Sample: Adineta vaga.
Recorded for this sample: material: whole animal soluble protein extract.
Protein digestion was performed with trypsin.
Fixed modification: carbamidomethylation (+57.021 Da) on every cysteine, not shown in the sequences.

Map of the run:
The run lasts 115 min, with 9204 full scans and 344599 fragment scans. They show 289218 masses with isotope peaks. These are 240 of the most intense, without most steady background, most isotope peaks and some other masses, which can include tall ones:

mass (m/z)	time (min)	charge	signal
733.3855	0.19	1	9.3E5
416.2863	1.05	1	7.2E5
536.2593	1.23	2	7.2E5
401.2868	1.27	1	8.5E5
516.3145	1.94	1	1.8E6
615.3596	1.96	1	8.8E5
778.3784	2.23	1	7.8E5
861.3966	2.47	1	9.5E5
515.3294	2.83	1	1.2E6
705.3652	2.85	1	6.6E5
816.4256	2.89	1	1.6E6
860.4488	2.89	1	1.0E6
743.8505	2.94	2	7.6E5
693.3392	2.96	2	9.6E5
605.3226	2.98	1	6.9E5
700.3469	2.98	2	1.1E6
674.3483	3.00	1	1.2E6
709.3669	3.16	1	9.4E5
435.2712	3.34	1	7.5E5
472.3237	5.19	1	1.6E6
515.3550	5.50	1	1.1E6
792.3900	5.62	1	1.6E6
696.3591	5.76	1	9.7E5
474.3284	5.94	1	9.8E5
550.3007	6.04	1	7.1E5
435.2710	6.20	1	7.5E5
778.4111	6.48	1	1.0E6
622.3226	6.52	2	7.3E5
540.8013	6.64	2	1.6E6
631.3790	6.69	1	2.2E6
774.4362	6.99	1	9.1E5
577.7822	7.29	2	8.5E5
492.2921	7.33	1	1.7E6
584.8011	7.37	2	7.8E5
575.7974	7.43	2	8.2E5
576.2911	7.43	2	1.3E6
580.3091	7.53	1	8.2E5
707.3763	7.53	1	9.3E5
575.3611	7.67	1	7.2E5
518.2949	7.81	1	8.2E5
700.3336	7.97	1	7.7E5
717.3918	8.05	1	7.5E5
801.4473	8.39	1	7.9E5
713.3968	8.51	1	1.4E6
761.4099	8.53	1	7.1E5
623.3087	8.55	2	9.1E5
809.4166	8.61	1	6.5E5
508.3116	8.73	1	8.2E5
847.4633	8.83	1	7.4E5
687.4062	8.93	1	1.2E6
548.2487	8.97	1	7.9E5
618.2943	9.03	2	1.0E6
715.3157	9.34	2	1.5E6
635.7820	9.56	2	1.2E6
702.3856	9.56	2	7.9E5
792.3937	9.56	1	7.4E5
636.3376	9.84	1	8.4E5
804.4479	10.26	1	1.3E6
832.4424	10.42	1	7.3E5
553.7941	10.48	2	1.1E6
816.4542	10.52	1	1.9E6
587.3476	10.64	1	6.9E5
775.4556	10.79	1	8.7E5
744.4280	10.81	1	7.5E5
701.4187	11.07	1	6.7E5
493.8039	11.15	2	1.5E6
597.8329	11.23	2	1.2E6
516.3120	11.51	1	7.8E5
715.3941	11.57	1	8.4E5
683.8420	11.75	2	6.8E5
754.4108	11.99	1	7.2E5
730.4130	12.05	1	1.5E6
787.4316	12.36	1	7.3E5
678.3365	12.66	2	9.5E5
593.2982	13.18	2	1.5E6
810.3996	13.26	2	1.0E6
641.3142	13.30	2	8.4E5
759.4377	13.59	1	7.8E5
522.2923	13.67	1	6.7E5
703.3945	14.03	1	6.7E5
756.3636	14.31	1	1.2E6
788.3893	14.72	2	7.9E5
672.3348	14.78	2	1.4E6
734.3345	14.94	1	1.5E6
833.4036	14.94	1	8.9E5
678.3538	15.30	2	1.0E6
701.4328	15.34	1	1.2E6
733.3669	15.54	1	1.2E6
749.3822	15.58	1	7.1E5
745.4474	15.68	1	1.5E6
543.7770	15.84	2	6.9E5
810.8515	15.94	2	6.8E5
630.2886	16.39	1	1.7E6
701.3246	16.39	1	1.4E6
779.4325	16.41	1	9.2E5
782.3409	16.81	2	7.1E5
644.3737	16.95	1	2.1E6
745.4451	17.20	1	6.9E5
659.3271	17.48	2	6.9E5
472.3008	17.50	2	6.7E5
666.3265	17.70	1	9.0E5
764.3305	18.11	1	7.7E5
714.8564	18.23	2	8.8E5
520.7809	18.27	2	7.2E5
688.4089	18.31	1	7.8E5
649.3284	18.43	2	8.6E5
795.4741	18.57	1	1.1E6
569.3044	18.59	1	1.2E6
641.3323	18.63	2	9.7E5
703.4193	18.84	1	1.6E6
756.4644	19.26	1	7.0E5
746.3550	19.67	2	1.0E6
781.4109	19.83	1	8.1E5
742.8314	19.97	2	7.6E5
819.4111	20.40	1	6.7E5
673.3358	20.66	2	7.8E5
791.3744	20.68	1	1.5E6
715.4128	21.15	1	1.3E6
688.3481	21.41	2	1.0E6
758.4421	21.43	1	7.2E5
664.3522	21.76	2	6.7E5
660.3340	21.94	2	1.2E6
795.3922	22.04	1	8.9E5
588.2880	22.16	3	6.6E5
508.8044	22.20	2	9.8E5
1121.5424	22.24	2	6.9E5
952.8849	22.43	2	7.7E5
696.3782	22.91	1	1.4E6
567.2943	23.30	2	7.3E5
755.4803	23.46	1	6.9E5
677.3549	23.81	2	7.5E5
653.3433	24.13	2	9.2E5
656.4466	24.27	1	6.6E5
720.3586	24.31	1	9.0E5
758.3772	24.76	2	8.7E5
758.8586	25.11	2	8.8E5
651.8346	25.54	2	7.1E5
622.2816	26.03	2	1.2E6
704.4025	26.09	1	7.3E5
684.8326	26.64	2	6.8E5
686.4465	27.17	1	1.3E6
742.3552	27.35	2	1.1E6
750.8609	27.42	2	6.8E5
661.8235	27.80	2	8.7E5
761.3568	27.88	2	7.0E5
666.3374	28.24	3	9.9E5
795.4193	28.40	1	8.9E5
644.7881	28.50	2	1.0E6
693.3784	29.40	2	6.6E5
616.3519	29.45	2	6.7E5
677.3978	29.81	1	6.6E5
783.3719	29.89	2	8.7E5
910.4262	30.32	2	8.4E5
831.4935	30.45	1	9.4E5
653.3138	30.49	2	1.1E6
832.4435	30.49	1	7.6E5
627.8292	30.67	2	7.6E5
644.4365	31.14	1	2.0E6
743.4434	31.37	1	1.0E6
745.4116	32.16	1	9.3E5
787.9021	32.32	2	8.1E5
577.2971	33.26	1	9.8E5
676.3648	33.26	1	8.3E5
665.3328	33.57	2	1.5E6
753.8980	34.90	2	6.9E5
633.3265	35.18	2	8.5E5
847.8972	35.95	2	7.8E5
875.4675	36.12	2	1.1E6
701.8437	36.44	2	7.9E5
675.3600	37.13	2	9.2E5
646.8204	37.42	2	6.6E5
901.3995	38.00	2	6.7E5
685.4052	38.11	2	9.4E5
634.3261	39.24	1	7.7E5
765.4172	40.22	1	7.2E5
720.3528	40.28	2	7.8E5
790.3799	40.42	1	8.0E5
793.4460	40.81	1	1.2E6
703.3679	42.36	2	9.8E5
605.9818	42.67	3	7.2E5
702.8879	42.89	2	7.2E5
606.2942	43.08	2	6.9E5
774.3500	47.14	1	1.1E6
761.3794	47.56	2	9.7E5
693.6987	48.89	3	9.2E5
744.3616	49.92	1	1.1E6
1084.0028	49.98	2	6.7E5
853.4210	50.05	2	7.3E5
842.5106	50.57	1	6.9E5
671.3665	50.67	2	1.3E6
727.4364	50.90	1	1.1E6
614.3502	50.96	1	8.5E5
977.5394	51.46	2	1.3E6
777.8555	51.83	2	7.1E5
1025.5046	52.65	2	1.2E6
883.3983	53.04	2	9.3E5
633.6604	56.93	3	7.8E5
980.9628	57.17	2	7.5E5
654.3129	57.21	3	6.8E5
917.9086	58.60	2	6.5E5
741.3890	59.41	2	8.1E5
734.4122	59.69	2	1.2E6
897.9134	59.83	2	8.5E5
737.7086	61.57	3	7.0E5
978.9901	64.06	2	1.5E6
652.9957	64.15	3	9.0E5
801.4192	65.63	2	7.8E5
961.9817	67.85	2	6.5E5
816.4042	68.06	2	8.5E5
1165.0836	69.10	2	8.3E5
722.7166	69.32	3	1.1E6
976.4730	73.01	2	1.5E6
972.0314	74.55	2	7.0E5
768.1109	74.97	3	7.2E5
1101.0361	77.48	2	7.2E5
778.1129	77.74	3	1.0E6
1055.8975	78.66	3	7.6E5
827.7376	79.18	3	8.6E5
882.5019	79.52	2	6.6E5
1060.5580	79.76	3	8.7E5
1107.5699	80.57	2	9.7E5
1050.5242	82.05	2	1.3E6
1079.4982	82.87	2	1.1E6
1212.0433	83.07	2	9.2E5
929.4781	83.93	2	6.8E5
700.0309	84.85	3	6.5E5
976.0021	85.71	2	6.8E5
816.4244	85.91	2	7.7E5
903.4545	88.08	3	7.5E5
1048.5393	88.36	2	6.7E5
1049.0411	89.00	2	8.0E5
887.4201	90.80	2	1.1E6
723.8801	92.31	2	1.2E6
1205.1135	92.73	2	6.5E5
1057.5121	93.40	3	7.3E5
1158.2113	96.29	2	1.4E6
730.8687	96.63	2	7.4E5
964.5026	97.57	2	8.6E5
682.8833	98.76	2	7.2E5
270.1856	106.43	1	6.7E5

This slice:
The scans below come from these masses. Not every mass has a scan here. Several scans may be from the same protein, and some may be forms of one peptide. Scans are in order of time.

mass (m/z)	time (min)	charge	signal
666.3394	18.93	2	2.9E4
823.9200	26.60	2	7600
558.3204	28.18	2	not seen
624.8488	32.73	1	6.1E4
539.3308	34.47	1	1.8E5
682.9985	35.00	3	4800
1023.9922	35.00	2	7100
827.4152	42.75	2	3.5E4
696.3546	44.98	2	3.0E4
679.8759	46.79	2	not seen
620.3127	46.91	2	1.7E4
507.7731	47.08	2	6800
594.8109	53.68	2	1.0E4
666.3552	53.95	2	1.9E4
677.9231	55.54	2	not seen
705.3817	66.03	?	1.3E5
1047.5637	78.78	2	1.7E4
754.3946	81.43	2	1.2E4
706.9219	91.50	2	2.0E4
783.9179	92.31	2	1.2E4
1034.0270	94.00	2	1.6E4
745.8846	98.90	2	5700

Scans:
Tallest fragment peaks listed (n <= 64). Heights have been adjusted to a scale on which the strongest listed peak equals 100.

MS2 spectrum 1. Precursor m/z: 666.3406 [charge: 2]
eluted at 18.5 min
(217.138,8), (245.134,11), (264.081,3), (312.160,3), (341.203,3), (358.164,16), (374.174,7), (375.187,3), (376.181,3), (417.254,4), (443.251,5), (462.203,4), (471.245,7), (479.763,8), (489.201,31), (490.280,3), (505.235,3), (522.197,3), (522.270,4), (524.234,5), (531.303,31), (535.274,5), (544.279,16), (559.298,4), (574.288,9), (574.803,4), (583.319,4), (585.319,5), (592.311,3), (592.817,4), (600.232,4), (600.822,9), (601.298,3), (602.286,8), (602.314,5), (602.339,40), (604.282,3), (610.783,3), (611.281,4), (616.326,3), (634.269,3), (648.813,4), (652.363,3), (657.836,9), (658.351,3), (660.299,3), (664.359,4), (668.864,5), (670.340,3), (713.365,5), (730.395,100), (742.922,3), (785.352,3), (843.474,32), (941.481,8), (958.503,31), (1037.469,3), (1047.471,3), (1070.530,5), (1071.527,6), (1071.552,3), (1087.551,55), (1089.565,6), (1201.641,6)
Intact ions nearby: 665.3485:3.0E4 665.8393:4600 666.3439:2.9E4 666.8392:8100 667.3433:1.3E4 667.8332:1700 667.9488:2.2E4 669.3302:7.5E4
What each peak is: {"417.254": "y3", "531.303": "y4", "602.339": "y5", "730.395": "y6", "843.474": "y7", "958.503": "y8", "479.763": "y8 2+", "1087.551": "y9", "544.279": "y9 2+", "600.822": "y10 2+", "245.134": "b2", "374.174": "b3", "489.201": "b4", "602.286": "b5", "585.319": "y5-NH3", "713.365": "y6-NH3", "941.481": "y8-NH3", "471.245": "y8-NH3 2+", "1070.530": "y9-NH3", "535.274": "y9-H2O 2+", "592.311": "y10-NH3 2+", "217.138": "a2", "574.288": "a5", "657.836": "precursor-NH3 2+", "358.164": "int. LED", "592.817": "y10-NH3 2+ iso1", "1071.527": "y9-NH3 iso1"}
Candidate sequences:
- MLEDIQANNKR (confidence 99%)
From: AAA+ ATPase domain-containing protein (EDS130_LOCUS10542, A0A814APE8, Adineta ricciae)

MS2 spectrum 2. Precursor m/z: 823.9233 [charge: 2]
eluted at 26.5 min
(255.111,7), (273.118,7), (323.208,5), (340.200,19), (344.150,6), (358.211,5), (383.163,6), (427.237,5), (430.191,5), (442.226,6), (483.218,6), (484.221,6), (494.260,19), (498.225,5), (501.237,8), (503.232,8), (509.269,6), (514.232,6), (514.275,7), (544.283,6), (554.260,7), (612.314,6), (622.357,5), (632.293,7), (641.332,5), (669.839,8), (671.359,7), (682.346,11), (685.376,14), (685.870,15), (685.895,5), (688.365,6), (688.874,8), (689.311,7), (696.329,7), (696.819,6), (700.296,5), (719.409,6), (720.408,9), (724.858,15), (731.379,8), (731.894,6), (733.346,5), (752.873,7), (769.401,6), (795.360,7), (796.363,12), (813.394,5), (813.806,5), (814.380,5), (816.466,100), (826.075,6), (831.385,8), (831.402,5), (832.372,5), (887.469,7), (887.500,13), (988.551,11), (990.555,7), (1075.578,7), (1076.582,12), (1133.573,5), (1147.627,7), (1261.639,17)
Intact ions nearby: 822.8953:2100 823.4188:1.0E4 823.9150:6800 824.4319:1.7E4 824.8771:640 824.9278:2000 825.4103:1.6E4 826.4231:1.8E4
What each peak is: {"494.260": "y4", "622.357": "y5", "719.409": "y6", "816.466": "y7", "887.500": "y8", "988.551": "y9", "1075.578": "y10", "1261.639": "y12", "731.379": "y14 2+", "273.118": "b4", "501.237": "b6", "831.385": "b10", "255.111": "b4-H2O", "483.218": "b6-H2O", "554.260": "b7-H2O", "323.208": "int. PPK"}
Candidate sequences:
- GGASIDASTAPPKPSYK (confidence 99%)
From: AAA+ ATPase domain-containing protein (EDS130_LOCUS10542, A0A814APE8, Adineta ricciae)

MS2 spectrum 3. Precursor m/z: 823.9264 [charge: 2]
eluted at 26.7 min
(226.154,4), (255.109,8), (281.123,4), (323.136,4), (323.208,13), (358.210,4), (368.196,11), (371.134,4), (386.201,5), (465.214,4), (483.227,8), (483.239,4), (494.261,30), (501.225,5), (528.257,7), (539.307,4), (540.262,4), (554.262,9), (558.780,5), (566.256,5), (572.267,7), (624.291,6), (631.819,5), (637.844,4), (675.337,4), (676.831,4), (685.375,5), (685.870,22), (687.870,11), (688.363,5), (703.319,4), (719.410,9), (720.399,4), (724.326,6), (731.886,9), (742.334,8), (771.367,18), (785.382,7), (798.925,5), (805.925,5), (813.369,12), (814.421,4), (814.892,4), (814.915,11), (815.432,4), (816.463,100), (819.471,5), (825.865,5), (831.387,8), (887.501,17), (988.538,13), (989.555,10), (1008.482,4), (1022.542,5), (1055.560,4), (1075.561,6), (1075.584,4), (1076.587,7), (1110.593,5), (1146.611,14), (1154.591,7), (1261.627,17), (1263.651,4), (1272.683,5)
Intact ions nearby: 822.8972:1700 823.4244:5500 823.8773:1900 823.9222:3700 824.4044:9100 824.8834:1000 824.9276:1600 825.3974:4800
The same precursor as scan 2 and at about the same time. The peaks in common include scan 2's b10, y4, y6, y7, y8, y9, y10 and y12.
What each peak is: {"494.261": "y4", "719.410": "y6", "816.463": "y7", "887.501": "y8", "988.538": "y9", "1075.584": "y10", "1146.611": "y11", "1261.627": "y12", "687.870": "y13 2+", "386.201": "b5", "501.225": "b6", "572.267": "b7", "831.387": "b10", "255.109": "b4-H2O", "368.196": "b5-H2O", "483.227": "b6-H2O", "554.262": "b7-H2O", "742.334": "b9-H2O", "813.369": "b10-H2O", "358.210": "a5", "814.915": "precursor-H2O 2+", "226.154": "int. PK", "323.208": "int. PPK"}
Candidate sequences:
- GGASIDASTAPPKPSYK (confidence 99%)
From: AAA+ ATPase domain-containing protein (EDS130_LOCUS10542, A0A814APE8, Adineta ricciae)

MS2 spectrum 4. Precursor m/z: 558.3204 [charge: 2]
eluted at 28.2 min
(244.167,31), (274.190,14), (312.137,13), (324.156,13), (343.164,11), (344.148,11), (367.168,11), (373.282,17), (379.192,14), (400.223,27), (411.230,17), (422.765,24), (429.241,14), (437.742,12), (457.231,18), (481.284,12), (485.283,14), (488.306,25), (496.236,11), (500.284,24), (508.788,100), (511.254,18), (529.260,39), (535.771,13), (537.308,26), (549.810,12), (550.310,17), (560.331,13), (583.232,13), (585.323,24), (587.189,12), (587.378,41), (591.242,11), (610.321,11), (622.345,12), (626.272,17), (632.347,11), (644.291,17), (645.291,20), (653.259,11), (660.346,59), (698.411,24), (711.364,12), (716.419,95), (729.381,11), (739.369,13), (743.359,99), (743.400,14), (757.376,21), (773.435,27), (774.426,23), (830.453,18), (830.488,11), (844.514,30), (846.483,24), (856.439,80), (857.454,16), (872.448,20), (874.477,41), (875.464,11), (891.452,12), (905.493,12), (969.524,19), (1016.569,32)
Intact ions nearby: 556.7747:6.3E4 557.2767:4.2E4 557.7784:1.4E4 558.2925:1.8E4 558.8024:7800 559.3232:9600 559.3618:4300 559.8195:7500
What each peak is: {"373.282": "y3", "488.306": "y4", "587.378": "y5", "716.419": "y6", "844.514": "y7", "422.765": "y7 2+", "1016.569": "y9", "508.788": "y9 2+", "400.223": "b4", "529.260": "b5", "743.359": "b7", "856.439": "b8", "969.524": "b9", "698.411": "y6-H2O", "511.254": "b5-H2O", "610.321": "b6-H2O", "549.810": "precursor-NH3 2+", "344.148": "int. EVD", "457.231": "int. EVDI"}
Candidate sequences:
- VGDKEVDILK (confidence 99%)
From: AAA+ ATPase domain-containing protein (EDS130_LOCUS10542, A0A814APE8, Adineta ricciae)

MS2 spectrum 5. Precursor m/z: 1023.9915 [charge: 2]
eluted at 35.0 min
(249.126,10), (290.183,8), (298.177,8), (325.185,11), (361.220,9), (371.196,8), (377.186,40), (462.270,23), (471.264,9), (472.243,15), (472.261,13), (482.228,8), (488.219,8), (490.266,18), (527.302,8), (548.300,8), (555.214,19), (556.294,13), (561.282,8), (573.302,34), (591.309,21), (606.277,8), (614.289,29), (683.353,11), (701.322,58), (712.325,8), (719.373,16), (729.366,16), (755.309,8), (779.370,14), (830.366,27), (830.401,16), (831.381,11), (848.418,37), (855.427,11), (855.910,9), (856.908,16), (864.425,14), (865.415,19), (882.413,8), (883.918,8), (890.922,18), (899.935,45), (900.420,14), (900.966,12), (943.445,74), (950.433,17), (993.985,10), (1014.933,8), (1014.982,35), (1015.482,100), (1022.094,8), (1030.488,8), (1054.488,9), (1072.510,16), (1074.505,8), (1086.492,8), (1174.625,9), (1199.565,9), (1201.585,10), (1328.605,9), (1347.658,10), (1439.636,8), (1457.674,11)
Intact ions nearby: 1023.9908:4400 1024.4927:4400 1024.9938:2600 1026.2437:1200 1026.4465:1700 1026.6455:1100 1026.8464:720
What each peak is: {"614.289": "y5", "701.322": "y6", "830.366": "y7", "943.445": "y8", "1199.565": "y10", "1328.605": "y11", "779.370": "y13 2+", "864.425": "y15 2+", "899.935": "y16 2+", "249.126": "b2", "377.186": "b4", "490.266": "b5", "591.309": "b6", "719.373": "b7", "848.418": "b8", "482.228": "y4-H2O", "1054.488": "y9-NH3", "1439.636": "y12-NH3", "855.910": "y15-NH3 2+", "890.922": "y16-H2O 2+", "472.261": "b5-H2O", "573.302": "b6-H2O", "830.401": "b8-H2O", "831.381": "b8-NH3", "462.270": "a5", "1014.982": "precursor-H2O 2+", "1015.482": "precursor-NH3 2+", "371.196": "int. QLE", "472.243": "int. LTQE"}
Candidate sequences:
- TFAGLTQEQQLESNSHEK (confidence 99%)
From: AAA+ ATPase domain-containing protein (EDS130_LOCUS10542, A0A814APE8, Adineta ricciae)

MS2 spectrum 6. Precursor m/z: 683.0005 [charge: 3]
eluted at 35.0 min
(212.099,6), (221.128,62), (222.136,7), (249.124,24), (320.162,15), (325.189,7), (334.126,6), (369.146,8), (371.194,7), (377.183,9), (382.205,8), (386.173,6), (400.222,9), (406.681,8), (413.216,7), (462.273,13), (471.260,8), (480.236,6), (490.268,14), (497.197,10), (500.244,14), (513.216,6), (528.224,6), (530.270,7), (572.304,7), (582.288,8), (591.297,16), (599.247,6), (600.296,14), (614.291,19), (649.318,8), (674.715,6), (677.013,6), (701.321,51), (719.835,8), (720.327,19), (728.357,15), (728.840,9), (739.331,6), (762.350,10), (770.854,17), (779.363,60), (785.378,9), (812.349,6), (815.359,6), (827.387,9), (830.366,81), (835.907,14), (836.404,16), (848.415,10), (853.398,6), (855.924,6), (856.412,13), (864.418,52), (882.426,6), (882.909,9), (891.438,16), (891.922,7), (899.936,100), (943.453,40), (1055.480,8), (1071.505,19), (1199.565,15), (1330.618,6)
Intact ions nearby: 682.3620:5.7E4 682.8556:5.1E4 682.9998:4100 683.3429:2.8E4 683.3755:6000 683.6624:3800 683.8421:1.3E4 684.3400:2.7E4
The same neutral mass as scan 5, at another charge and at about the same time. The peaks in common include that scan's y5, y6, y7, y8, y10, y13 2+, y15 2+ and y16 2+.
What each peak is: {"413.216": "y3", "500.244": "y4", "614.291": "y5", "701.321": "y6", "830.366": "y7", "943.453": "y8", "1071.505": "y9", "1199.565": "y10", "728.840": "y12 2+", "779.363": "y13 2+", "835.907": "y14 2+", "864.418": "y15 2+", "899.936": "y16 2+", "600.296": "y16 3+", "649.318": "y17 3+", "249.124": "b2", "320.162": "b3", "377.183": "b4", "490.268": "b5", "848.415": "b8", "812.349": "y7-H2O", "406.681": "y7-H2O 2+", "719.835": "y12-H2O 2+", "720.327": "y12-NH3 2+", "770.854": "y13-NH3 2+", "827.387": "y14-NH3 2+", "221.128": "a2", "462.273": "a5", "371.194": "int. QLE", "400.222": "int. GLTQ", "836.404": "y14 2+ iso1"}
Candidate sequences:
- TFAGLTQEQQLESNSHEK (confidence 99%)
From: AAA+ ATPase domain-containing protein (EDS130_LOCUS10542, A0A814APE8, Adineta ricciae)

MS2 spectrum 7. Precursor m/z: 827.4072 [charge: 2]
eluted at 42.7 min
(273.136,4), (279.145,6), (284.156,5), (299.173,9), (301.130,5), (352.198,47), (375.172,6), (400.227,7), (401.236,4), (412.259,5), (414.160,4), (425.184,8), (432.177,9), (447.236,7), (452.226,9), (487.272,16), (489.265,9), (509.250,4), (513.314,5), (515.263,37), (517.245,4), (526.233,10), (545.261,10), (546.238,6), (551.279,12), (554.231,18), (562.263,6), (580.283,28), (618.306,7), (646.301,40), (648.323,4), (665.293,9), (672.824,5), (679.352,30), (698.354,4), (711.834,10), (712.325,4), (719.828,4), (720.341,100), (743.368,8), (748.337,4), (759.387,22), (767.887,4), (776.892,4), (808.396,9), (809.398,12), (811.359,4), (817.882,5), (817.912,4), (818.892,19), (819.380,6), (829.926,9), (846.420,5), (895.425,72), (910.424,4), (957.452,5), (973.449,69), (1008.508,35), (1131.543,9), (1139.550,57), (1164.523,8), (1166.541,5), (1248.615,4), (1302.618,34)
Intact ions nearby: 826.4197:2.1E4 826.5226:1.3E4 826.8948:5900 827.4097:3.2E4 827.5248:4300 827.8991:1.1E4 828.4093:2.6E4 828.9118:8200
What each peak is: {"452.226": "y4", "580.283": "y5", "679.352": "y6", "808.396": "y7", "895.425": "y8", "1008.508": "y9", "1139.550": "y10", "1302.618": "y11", "720.341": "y12 2+", "776.892": "y13 2+", "352.198": "b3", "515.263": "b4", "646.301": "b5", "759.387": "b6", "846.420": "b7", "711.834": "b12 2+", "767.887": "y13-H2O 2+", "957.452": "b8-H2O", "618.306": "a5", "818.892": "precursor-NH3 2+", "273.136": "int. HY-CO", "301.130": "int. HY"}
Candidate sequences:
- TIHYMISEVQYGGR (confidence 99%)
From: AAA+ ATPase domain-containing protein (EDS130_LOCUS10542, A0A814APE8, Adineta ricciae)

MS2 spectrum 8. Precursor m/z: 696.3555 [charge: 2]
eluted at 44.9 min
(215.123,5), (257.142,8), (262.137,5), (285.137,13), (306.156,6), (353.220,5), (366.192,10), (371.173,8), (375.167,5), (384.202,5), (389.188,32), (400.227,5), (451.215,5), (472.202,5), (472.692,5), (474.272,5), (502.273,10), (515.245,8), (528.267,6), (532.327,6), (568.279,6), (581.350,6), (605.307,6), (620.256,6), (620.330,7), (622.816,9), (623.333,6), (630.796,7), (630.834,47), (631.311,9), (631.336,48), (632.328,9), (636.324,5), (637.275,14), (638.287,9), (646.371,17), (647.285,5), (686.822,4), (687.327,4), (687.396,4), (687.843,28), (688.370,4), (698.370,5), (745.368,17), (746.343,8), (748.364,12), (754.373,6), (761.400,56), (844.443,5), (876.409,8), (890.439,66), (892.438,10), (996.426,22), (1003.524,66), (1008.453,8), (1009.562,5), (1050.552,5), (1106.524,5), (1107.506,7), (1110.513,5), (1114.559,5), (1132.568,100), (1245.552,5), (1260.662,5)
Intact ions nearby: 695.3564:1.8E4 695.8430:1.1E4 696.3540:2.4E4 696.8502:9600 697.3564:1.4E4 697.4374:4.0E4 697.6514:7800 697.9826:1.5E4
What each peak is: {"306.156": "y2", "532.327": "y4", "646.371": "y5", "761.400": "y6", "890.439": "y7", "1003.524": "y8", "1132.568": "y9", "1260.662": "y10", "630.834": "y10 2+", "389.188": "b3", "502.273": "b4", "631.311": "b5", "746.343": "b6", "1114.559": "y9-H2O", "371.173": "b3-H2O", "474.272": "a4", "687.843": "precursor-NH3 2+", "472.202": "int. LEDN", "631.336": "y10 2+ iso1"}
Candidate sequences:
- MKELEDNLLMR (confidence 99%)
From: AAA+ ATPase domain-containing protein (EDS130_LOCUS10542, A0A814APE8, Adineta ricciae)
Probable second peptide in the scan: HFVMMPEAMAAR, charge 2, m/z 695.83; its peaks: b2 285.137, b3 384.202, b4 515.245, y7 745.368, y8 876.409

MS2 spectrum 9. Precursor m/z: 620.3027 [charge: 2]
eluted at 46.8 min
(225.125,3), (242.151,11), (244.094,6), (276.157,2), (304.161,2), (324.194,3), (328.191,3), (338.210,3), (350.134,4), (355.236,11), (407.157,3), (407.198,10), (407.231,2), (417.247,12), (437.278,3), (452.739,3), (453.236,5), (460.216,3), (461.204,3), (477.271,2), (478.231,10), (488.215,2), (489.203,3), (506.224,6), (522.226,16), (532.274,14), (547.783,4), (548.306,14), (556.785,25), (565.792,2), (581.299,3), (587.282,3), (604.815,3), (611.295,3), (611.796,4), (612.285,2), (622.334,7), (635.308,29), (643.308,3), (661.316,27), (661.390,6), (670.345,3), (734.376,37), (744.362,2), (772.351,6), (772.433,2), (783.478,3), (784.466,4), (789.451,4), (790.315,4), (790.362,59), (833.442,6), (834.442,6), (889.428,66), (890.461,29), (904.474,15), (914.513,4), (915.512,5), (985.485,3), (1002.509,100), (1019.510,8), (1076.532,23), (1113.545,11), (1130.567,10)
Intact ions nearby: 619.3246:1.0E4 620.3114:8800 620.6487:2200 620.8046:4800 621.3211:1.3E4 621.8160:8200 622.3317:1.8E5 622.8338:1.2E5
What each peak is: {"276.157": "y2", "407.198": "y3", "522.226": "y4", "635.308": "y5", "734.376": "y6", "833.442": "y7", "890.461": "y8", "1019.510": "y9", "1076.532": "y10", "350.134": "b3", "407.157": "b4", "506.224": "b5", "488.215": "b5-H2O", "587.282": "b6-H2O", "478.231": "a5", "611.295": "precursor-H2O 2+", "611.796": "precursor-NH3 2+", "244.094": "int. GEG", "489.203": "int. LDME", "834.442": "y7 iso1"}
Candidate sequences:
- YGEGVVLDMEK (confidence 99%)
From: AAA+ ATPase domain-containing protein (EDS130_LOCUS10542, A0A814APE8, Adineta ricciae)

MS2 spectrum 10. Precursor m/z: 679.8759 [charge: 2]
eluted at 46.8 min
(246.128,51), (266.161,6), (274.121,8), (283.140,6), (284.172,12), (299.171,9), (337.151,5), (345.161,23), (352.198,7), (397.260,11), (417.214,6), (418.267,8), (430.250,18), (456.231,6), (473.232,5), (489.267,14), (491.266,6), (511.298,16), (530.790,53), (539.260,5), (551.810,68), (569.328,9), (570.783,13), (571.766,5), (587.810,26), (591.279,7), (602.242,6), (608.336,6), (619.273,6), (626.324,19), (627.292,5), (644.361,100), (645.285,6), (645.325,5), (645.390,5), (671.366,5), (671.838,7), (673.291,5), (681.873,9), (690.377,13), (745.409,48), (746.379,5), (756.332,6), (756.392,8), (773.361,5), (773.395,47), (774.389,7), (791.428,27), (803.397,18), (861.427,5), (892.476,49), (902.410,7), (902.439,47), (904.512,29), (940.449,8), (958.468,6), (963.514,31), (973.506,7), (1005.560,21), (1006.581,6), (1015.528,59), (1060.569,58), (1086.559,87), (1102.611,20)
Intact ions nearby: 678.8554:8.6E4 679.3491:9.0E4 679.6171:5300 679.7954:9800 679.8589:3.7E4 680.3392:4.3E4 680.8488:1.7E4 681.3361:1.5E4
What each peak is: {"418.267": "y4", "644.361": "y6", "745.409": "y7", "892.476": "y8", "963.514": "y9", "1060.569": "y10", "530.790": "y10 2+", "587.810": "y11 2+", "299.171": "b3", "283.140": "int. ANP", "417.214": "int. PAFT"}
Candidate sequences:
- LANPAFTPEISAK (confidence 99%)
From: AAA+ ATPase domain-containing protein (EDS130_LOCUS10542, A0A814APE8, Adineta ricciae)

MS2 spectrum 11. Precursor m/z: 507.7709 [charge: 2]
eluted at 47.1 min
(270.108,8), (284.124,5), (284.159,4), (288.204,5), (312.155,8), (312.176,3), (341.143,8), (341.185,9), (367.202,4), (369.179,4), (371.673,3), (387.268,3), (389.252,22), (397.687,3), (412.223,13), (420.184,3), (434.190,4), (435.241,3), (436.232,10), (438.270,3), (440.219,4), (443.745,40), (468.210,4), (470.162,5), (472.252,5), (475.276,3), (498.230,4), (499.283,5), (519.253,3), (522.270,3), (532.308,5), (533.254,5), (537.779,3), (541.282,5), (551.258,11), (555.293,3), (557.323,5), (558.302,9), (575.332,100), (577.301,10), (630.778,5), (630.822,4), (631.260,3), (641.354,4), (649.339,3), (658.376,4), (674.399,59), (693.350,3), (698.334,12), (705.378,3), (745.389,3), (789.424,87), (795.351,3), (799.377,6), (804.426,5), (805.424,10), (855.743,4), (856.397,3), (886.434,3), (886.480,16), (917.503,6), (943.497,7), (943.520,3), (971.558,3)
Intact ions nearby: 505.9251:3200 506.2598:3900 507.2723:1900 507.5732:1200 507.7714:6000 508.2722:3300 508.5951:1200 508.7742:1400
What each peak is: {"288.204": "y2", "389.252": "y3", "575.332": "y4", "674.399": "y5", "789.424": "y6", "886.480": "y7", "443.745": "y7 2+", "943.497": "y8", "472.252": "y8 2+", "341.143": "b4", "440.219": "b5", "557.323": "y4-H2O", "558.302": "y4-NH3", "412.223": "a5", "270.108": "int. GPD", "312.155": "int. PDV", "369.179": "int. GPDV"}
Candidate sequences:
- AGPDVWTLR (confidence 99%)
From: AAA+ ATPase domain-containing protein (EDS130_LOCUS10542, A0A814APE8, Adineta ricciae)

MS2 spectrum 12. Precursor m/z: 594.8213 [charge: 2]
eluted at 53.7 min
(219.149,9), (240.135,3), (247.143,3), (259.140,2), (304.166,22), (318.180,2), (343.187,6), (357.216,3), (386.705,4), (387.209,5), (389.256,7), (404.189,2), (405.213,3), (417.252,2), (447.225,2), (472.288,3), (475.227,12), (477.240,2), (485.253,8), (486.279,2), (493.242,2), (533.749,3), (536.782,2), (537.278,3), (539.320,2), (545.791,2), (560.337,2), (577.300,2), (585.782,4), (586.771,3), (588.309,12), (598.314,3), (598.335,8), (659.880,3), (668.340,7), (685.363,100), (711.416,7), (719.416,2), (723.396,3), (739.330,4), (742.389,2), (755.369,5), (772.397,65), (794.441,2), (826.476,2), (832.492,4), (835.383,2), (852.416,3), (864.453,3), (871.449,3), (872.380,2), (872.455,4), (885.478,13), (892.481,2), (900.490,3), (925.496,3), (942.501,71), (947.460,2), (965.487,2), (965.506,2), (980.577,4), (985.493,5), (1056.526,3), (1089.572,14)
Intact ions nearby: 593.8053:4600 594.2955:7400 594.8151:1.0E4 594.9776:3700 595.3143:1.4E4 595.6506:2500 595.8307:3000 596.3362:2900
What each peak is: {"404.189": "y3", "475.227": "y4", "588.309": "y5", "685.363": "y6", "343.187": "y6 2+", "772.397": "y7", "386.705": "y7 2+", "885.478": "y8", "942.501": "y9", "1089.572": "y10", "247.143": "b2", "304.166": "b3", "417.252": "b4", "668.340": "y6-NH3", "755.369": "y7-NH3", "219.149": "a2", "389.256": "a4", "318.180": "int. FGL", "405.213": "int. FGLS"}
Candidate sequences:
- VFGLSPLANDR (confidence 99%)
From: AAA+ ATPase domain-containing protein (EDS130_LOCUS10542, A0A814APE8, Adineta ricciae)

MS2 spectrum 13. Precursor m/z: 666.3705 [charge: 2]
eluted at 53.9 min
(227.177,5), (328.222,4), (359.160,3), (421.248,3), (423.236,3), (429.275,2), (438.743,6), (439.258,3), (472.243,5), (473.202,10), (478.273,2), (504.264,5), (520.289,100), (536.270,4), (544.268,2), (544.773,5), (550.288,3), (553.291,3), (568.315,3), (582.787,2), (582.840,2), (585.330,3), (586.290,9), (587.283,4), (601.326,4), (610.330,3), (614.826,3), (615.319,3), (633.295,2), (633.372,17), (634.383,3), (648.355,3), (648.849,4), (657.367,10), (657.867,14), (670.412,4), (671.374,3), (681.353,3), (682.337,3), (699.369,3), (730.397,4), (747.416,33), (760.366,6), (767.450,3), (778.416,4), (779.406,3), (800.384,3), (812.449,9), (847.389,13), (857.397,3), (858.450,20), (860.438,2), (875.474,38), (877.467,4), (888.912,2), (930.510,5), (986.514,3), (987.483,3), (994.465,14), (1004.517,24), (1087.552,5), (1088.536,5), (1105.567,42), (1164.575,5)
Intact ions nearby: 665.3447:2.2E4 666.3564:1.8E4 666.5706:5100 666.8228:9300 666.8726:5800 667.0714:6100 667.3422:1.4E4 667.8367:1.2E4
What each peak is: {"423.236": "y3", "520.289": "y4", "633.372": "y5", "747.416": "y6", "875.474": "y7", "1004.517": "y8", "1105.567": "y9", "553.291": "y9 2+", "227.177": "b2", "328.222": "b3", "585.330": "b5", "699.369": "b6", "812.449": "b7", "730.397": "y6-NH3", "858.450": "y7-NH3", "986.514": "y8-H2O", "987.483": "y8-NH3", "1087.552": "y9-H2O", "1088.536": "y9-NH3", "544.773": "y9-NH3 2+", "439.258": "b4-H2O", "681.353": "b6-H2O", "682.337": "b6-NH3", "671.374": "a6", "657.367": "precursor-H2O 2+", "359.160": "int. TEQ", "472.243": "int. LTEQ", "473.202": "int. TEQN", "657.867": "precursor-H2O 2+ iso1"}
Candidate sequences:
- LLTEQNIPFTR (confidence 99%)
From: AAA+ ATPase domain-containing protein (EDS130_LOCUS10542, A0A814APE8, Adineta ricciae)

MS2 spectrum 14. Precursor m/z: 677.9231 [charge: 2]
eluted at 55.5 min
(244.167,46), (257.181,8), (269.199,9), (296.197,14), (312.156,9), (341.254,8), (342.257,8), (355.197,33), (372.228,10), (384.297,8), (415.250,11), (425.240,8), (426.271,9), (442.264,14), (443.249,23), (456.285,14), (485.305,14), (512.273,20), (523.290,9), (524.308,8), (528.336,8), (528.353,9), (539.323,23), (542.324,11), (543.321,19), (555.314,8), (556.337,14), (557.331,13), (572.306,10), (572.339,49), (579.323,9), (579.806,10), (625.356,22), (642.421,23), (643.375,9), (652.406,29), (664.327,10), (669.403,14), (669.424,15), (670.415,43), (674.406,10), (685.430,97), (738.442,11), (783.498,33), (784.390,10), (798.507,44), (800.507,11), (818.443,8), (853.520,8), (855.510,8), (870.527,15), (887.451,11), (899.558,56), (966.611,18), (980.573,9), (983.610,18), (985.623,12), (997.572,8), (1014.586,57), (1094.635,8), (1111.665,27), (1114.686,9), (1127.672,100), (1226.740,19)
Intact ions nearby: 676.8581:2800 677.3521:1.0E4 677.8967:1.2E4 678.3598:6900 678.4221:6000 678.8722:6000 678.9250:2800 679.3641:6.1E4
What each peak is: {"244.167": "y2", "372.228": "y3", "485.305": "y4", "572.339": "y5", "685.430": "y6", "798.507": "y7", "899.558": "y8", "1014.586": "y9", "1127.672": "y10", "1226.740": "y11", "341.254": "b3", "456.285": "b4", "557.331": "b5", "670.415": "b6", "783.498": "b7", "870.527": "b8", "983.610": "b9", "1111.665": "b10", "556.337": "b10 2+", "355.197": "y3-NH3", "555.314": "y5-NH3", "997.572": "y9-NH3", "539.323": "b5-H2O", "652.406": "b6-H2O", "1094.635": "b10-NH3", "642.421": "a6", "669.403": "precursor-NH3 2+", "442.264": "int. LSIQ", "443.249": "int. LDTI"}
Candidate sequences:
- KVLDTILSIQPK (confidence 99%)
From: AAA+ ATPase domain-containing protein (EDS130_LOCUS10542, A0A814APE8, Adineta ricciae)

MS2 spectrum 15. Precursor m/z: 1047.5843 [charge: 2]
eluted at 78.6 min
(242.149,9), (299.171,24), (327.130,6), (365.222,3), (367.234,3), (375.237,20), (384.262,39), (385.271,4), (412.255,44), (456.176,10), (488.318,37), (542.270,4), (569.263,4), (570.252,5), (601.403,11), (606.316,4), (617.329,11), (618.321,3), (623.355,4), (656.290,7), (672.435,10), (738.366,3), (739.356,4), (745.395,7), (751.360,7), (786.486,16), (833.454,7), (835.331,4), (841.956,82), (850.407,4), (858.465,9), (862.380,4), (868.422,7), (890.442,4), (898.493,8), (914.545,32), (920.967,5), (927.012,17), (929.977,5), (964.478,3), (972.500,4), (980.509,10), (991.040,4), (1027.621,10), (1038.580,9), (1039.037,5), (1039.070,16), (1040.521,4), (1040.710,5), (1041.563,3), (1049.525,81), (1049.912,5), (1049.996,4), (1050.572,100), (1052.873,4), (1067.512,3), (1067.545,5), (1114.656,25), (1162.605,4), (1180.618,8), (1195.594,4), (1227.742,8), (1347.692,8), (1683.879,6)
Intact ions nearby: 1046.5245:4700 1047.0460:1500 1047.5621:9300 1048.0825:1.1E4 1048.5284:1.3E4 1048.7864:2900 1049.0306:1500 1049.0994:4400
What each peak is: {"375.237": "y3", "488.318": "y4", "601.403": "y5", "672.435": "y6", "786.486": "y7", "914.545": "y8", "1027.621": "y9", "1114.656": "y10", "1227.742": "y11", "841.956": "y15 2+", "898.493": "y16 2+", "927.012": "y17 2+", "991.040": "y18 2+", "242.149": "b2", "299.171": "b3", "412.255": "b4", "623.355": "b6", "738.366": "b7", "980.509": "b9", "1067.545": "b10", "1180.618": "b11", "833.454": "y15-NH3 2+", "606.316": "b6-NH3", "850.407": "b8-NH3", "1049.525": "b10-H2O", "1162.605": "b11-H2O", "384.262": "a4", "1038.580": "precursor-H2O 2+", "1039.070": "precursor-NH3 2+", "327.130": "int. PND", "456.176": "int. PNDE", "656.290": "int. PNDELS"}
Candidate sequences:
- LQGLPNDELSIQNAIIVTR (confidence 99%)
From: AAA+ ATPase domain-containing protein (EDS130_LOCUS10542, A0A814APE8, Adineta ricciae)

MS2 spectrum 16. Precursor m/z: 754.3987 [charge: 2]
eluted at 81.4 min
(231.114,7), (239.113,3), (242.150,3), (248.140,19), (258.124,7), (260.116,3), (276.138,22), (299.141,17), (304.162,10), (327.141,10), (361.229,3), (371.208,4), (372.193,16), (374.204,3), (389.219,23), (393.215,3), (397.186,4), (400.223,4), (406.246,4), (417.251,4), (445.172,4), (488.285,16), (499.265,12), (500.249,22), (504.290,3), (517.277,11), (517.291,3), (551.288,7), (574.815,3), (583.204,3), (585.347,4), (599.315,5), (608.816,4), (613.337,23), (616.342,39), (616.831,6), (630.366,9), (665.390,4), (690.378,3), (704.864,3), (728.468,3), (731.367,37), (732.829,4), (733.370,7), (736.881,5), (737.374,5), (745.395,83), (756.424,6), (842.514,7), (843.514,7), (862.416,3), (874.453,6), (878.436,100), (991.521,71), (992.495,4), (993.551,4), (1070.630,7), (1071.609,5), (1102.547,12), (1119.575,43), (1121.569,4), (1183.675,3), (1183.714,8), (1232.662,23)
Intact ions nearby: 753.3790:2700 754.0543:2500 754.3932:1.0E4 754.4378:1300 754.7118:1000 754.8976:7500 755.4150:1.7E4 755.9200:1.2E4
What each peak is: {"304.162": "y2", "417.251": "y3", "488.285": "y4", "616.342": "y5", "731.367": "y6", "878.436": "y7", "991.521": "y8", "1119.575": "y9", "1232.662": "y10", "616.831": "y10 2+", "690.378": "y11 2+", "276.138": "b2", "389.219": "b3", "517.277": "b4", "630.366": "b5", "400.223": "y3-NH3", "599.315": "y5-NH3", "1102.547": "y9-NH3", "551.288": "y9-H2O 2+", "258.124": "b2-H2O", "371.208": "b3-H2O", "372.193": "b3-NH3", "499.265": "b4-H2O", "500.249": "b4-NH3", "613.337": "b5-NH3", "874.453": "b7-H2O", "248.140": "a2", "361.229": "a3", "745.395": "precursor-H2O 2+", "242.150": "int. LQ"}
Candidate sequences:
- QFLQLFDQALER (confidence 99%)
From: AAA+ ATPase domain-containing protein (EDS130_LOCUS10542, A0A814APE8, Adineta ricciae)

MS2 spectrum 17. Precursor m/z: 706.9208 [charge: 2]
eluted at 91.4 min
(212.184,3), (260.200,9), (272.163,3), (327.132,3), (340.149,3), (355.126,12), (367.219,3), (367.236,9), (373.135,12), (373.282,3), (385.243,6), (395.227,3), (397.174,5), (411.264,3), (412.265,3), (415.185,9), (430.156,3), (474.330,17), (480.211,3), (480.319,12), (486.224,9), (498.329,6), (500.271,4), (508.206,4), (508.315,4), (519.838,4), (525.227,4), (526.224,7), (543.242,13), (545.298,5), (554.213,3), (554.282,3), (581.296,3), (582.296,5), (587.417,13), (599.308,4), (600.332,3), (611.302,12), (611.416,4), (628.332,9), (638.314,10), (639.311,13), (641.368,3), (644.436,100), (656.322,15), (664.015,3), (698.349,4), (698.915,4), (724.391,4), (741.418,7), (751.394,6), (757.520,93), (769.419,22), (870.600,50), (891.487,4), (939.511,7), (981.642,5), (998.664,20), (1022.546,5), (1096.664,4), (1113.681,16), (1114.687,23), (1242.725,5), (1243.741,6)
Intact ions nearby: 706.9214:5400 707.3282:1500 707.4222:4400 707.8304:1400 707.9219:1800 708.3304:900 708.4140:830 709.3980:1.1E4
What each peak is: {"260.200": "y2", "373.282": "y3", "474.330": "y4", "587.417": "y5", "644.436": "y6", "757.520": "y7", "870.600": "y8", "998.664": "y9", "1113.681": "y10", "1242.725": "y11", "415.185": "b4", "543.242": "b5", "656.322": "b6", "769.419": "b7", "939.511": "b9", "981.642": "y9-NH3", "1096.664": "y10-NH3", "397.174": "b4-H2O", "525.227": "b5-H2O", "526.224": "b5-NH3", "638.314": "b6-H2O", "639.311": "b6-NH3", "751.394": "b7-H2O", "1022.546": "b10-H2O", "272.163": "a3", "628.332": "a6", "741.418": "a7", "355.126": "int. EDQ-H2O", "373.135": "int. EDQ", "385.243": "int. LGLT", "486.224": "int. LEDQ"}
Candidate sequences:
- GLEDQLLGLTILK (confidence 99%)
From: AAA+ ATPase domain-containing protein (EDS130_LOCUS10542, A0A814APE8, Adineta ricciae)

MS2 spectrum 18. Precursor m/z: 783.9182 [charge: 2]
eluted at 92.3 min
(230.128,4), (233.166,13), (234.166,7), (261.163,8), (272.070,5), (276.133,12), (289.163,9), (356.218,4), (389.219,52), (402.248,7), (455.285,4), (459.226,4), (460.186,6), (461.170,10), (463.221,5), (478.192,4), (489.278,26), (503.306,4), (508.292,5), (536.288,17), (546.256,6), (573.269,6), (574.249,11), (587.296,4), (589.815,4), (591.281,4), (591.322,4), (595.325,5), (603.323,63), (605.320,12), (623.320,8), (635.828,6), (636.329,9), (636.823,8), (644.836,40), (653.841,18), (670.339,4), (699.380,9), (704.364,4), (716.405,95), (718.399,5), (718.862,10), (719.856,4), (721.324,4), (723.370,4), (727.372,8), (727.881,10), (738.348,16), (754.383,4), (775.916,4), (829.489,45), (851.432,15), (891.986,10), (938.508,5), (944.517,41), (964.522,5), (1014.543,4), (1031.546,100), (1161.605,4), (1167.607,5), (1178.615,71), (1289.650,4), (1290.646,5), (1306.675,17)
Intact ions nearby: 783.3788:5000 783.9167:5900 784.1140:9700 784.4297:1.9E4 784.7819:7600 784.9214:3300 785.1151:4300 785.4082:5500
What each peak is: {"289.163": "y2", "402.248": "y3", "489.278": "y4", "603.323": "y5", "716.405": "y6", "829.489": "y7", "944.517": "y8", "1031.546": "y9", "1178.615": "y10", "589.815": "y10 2+", "1306.675": "y11", "653.841": "y11 2+", "727.372": "y12 2+", "261.163": "b2", "389.219": "b3", "536.288": "b4", "623.320": "b5", "738.348": "b6", "851.432": "b7", "964.522": "b8", "699.380": "y6-NH3", "1161.605": "y10-NH3", "1289.650": "y11-NH3", "644.836": "y11-H2O 2+", "718.862": "y12-NH3 2+", "721.324": "b6-NH3", "233.166": "a2", "508.292": "a4", "595.325": "a5", "276.133": "int. FQ", "463.221": "int. FSDI", "478.192": "int. QFSD", "1290.646": "y11-NH3 iso1"}
Candidate sequences:
- LFQFSDILNSLNR (confidence 99%)
From: AAA+ ATPase domain-containing protein (EDS130_LOCUS10542, A0A814APE8, Adineta ricciae)

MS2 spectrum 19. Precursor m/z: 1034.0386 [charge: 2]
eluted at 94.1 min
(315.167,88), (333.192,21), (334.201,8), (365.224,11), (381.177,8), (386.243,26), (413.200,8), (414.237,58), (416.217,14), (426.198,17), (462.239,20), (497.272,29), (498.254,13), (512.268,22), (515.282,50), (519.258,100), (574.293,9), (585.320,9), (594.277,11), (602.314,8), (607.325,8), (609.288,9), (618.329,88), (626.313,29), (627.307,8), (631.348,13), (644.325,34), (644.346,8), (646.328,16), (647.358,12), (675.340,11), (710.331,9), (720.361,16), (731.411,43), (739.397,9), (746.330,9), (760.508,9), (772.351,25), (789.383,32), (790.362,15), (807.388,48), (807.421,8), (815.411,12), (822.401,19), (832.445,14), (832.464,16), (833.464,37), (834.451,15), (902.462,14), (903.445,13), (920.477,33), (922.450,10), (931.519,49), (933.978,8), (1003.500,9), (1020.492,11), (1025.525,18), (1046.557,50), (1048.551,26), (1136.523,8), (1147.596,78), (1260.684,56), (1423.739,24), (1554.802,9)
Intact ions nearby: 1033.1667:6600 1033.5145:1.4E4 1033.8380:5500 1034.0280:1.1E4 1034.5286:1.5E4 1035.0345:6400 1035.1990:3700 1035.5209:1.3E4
What each peak is: {"333.192": "y2", "462.239": "y3", "519.258": "y4", "618.329": "y5", "731.411": "y6", "832.464": "y7", "931.519": "y8", "1046.557": "y9", "1147.596": "y10", "574.293": "y10 2+", "1260.684": "y11", "1423.739": "y12", "933.978": "y16 2+", "315.167": "b3", "414.237": "b4", "515.282": "b5", "644.325": "b6", "807.388": "b7", "920.477": "b8", "497.272": "b5-H2O", "498.254": "b5-NH3", "626.313": "b6-H2O", "627.307": "b6-NH3", "789.383": "b7-H2O", "790.362": "b7-NH3", "902.462": "b8-H2O", "903.445": "b8-NH3", "1003.500": "b9-H2O", "386.243": "a4", "1025.525": "precursor-NH3 2+"}
Candidate sequences:
- SLNVTEYLTDVTIVGEWK (confidence 99%)
From: AAA+ ATPase domain-containing protein (EDS130_LOCUS10542, A0A814APE8, Adineta ricciae)

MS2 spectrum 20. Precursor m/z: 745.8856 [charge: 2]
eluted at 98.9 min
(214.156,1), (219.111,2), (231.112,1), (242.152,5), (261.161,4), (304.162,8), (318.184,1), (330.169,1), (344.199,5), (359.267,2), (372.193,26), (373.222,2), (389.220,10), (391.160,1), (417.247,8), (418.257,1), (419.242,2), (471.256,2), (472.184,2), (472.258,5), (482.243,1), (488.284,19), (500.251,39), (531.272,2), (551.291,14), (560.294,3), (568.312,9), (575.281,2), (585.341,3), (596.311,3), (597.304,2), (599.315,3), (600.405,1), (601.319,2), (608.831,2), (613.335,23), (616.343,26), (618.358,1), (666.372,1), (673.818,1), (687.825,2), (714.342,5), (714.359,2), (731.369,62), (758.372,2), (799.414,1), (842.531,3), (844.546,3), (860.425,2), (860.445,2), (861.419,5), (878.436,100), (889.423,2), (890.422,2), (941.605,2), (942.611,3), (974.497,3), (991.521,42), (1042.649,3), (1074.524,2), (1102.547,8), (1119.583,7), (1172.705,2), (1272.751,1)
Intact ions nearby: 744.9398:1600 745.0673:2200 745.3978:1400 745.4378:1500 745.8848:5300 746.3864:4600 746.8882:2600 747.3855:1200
Compared with scan 16, this peptide measures about 17.03 Da lighter. Shared peaks include that scan's y2, y3, y4, y5, y6, y7, y8 and y9. Moved by the same mass: that scan's b3 to 372.193, b4 to 500.251, b5 to 613.335.
What each peak is: {"304.162": "y2", "417.247": "y3", "488.284": "y4", "616.343": "y5", "731.369": "y6", "878.436": "y7", "991.521": "y8", "1119.583": "y9", "560.294": "y9 2+", "372.193": "b3", "500.251": "b4", "613.335": "b5", "1074.524": "b9", "471.256": "y4-NH3", "599.315": "y5-NH3", "714.342": "y6-NH3", "860.425": "y7-H2O", "861.419": "y7-NH3", "974.497": "y8-NH3", "1102.547": "y9-NH3", "551.291": "y9-H2O 2+", "482.243": "b4-H2O", "596.311": "b5-NH3", "231.112": "a2", "344.199": "a3", "472.258": "a4", "585.341": "a5", "214.156": "int. LQ-CO", "242.152": "int. LQ", "261.161": "int. FL", "389.220": "int. FLQ", "391.160": "int. FDQ"}
Candidate sequences:
- (-17.03)-QFLQLFDQALER (confidence 99%)
From: AAA+ ATPase domain-containing protein (EDS130_LOCUS10542, A0A814APE8, Adineta ricciae)

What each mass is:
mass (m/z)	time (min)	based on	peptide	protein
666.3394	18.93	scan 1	MLEDIQANNKR	AAA+ ATPase domain-containing protein (A0A814APE8)
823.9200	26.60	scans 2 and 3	GGASIDASTAPPKPSYK	AAA+ ATPase domain-containing protein (A0A814APE8)
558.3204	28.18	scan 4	VGDKEVDILK	AAA+ ATPase domain-containing protein (A0A814APE8)
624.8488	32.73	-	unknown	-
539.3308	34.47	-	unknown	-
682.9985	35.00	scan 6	TFAGLTQEQQLESNSHEK	AAA+ ATPase domain-containing protein (A0A814APE8)
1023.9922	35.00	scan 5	TFAGLTQEQQLESNSHEK	AAA+ ATPase domain-containing protein (A0A814APE8)
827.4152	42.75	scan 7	TIHYMISEVQYGGR	AAA+ ATPase domain-containing protein (A0A814APE8)
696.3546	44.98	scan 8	MKELEDNLLMR	AAA+ ATPase domain-containing protein (A0A814APE8)
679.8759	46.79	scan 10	LANPAFTPEISAK	AAA+ ATPase domain-containing protein (A0A814APE8)
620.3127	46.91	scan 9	YGEGVVLDMEK	AAA+ ATPase domain-containing protein (A0A814APE8)
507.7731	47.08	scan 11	AGPDVWTLR	AAA+ ATPase domain-containing protein (A0A814APE8)
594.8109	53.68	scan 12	VFGLSPLANDR	AAA+ ATPase domain-containing protein (A0A814APE8)
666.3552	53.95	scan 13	LLTEQNIPFTR	AAA+ ATPase domain-containing protein (A0A814APE8)
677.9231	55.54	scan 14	KVLDTILSIQPK	AAA+ ATPase domain-containing protein (A0A814APE8)
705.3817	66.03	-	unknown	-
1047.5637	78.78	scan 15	LQGLPNDELSIQNAIIVTR	AAA+ ATPase domain-containing protein (A0A814APE8)
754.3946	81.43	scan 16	QFLQLFDQALER	AAA+ ATPase domain-containing protein (A0A814APE8)
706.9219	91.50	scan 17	GLEDQLLGLTILK	AAA+ ATPase domain-containing protein (A0A814APE8)
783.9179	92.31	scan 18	LFQFSDILNSLNR	AAA+ ATPase domain-containing protein (A0A814APE8)
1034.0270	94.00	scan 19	SLNVTEYLTDVTIVGEWK	AAA+ ATPase domain-containing protein (A0A814APE8)
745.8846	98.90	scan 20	(-17.03)-QFLQLFDQALER	AAA+ ATPase domain-containing protein (A0A814APE8)

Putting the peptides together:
- Scans 1, 2, 3, 4, 5, 6, 7, 8, 9, 10, 11, 12, 13, 14, 15, 16, 17, 18, 19 and 20: 17 peptides of AAA+ ATPase domain-containing protein (EDS130_LOCUS10542, A0A814APE8, Adineta ricciae). These scans cover residues 3677-3724, 3807-3816, 3826-3838, 3850-3862, 3874-3895, 3974-3985, 4049-4065, 4081-4093, 4153-4163, 4294-4311, 4372-4385, 4445-4455, 4463-4474 and 4751-4759 of its 4768 residues.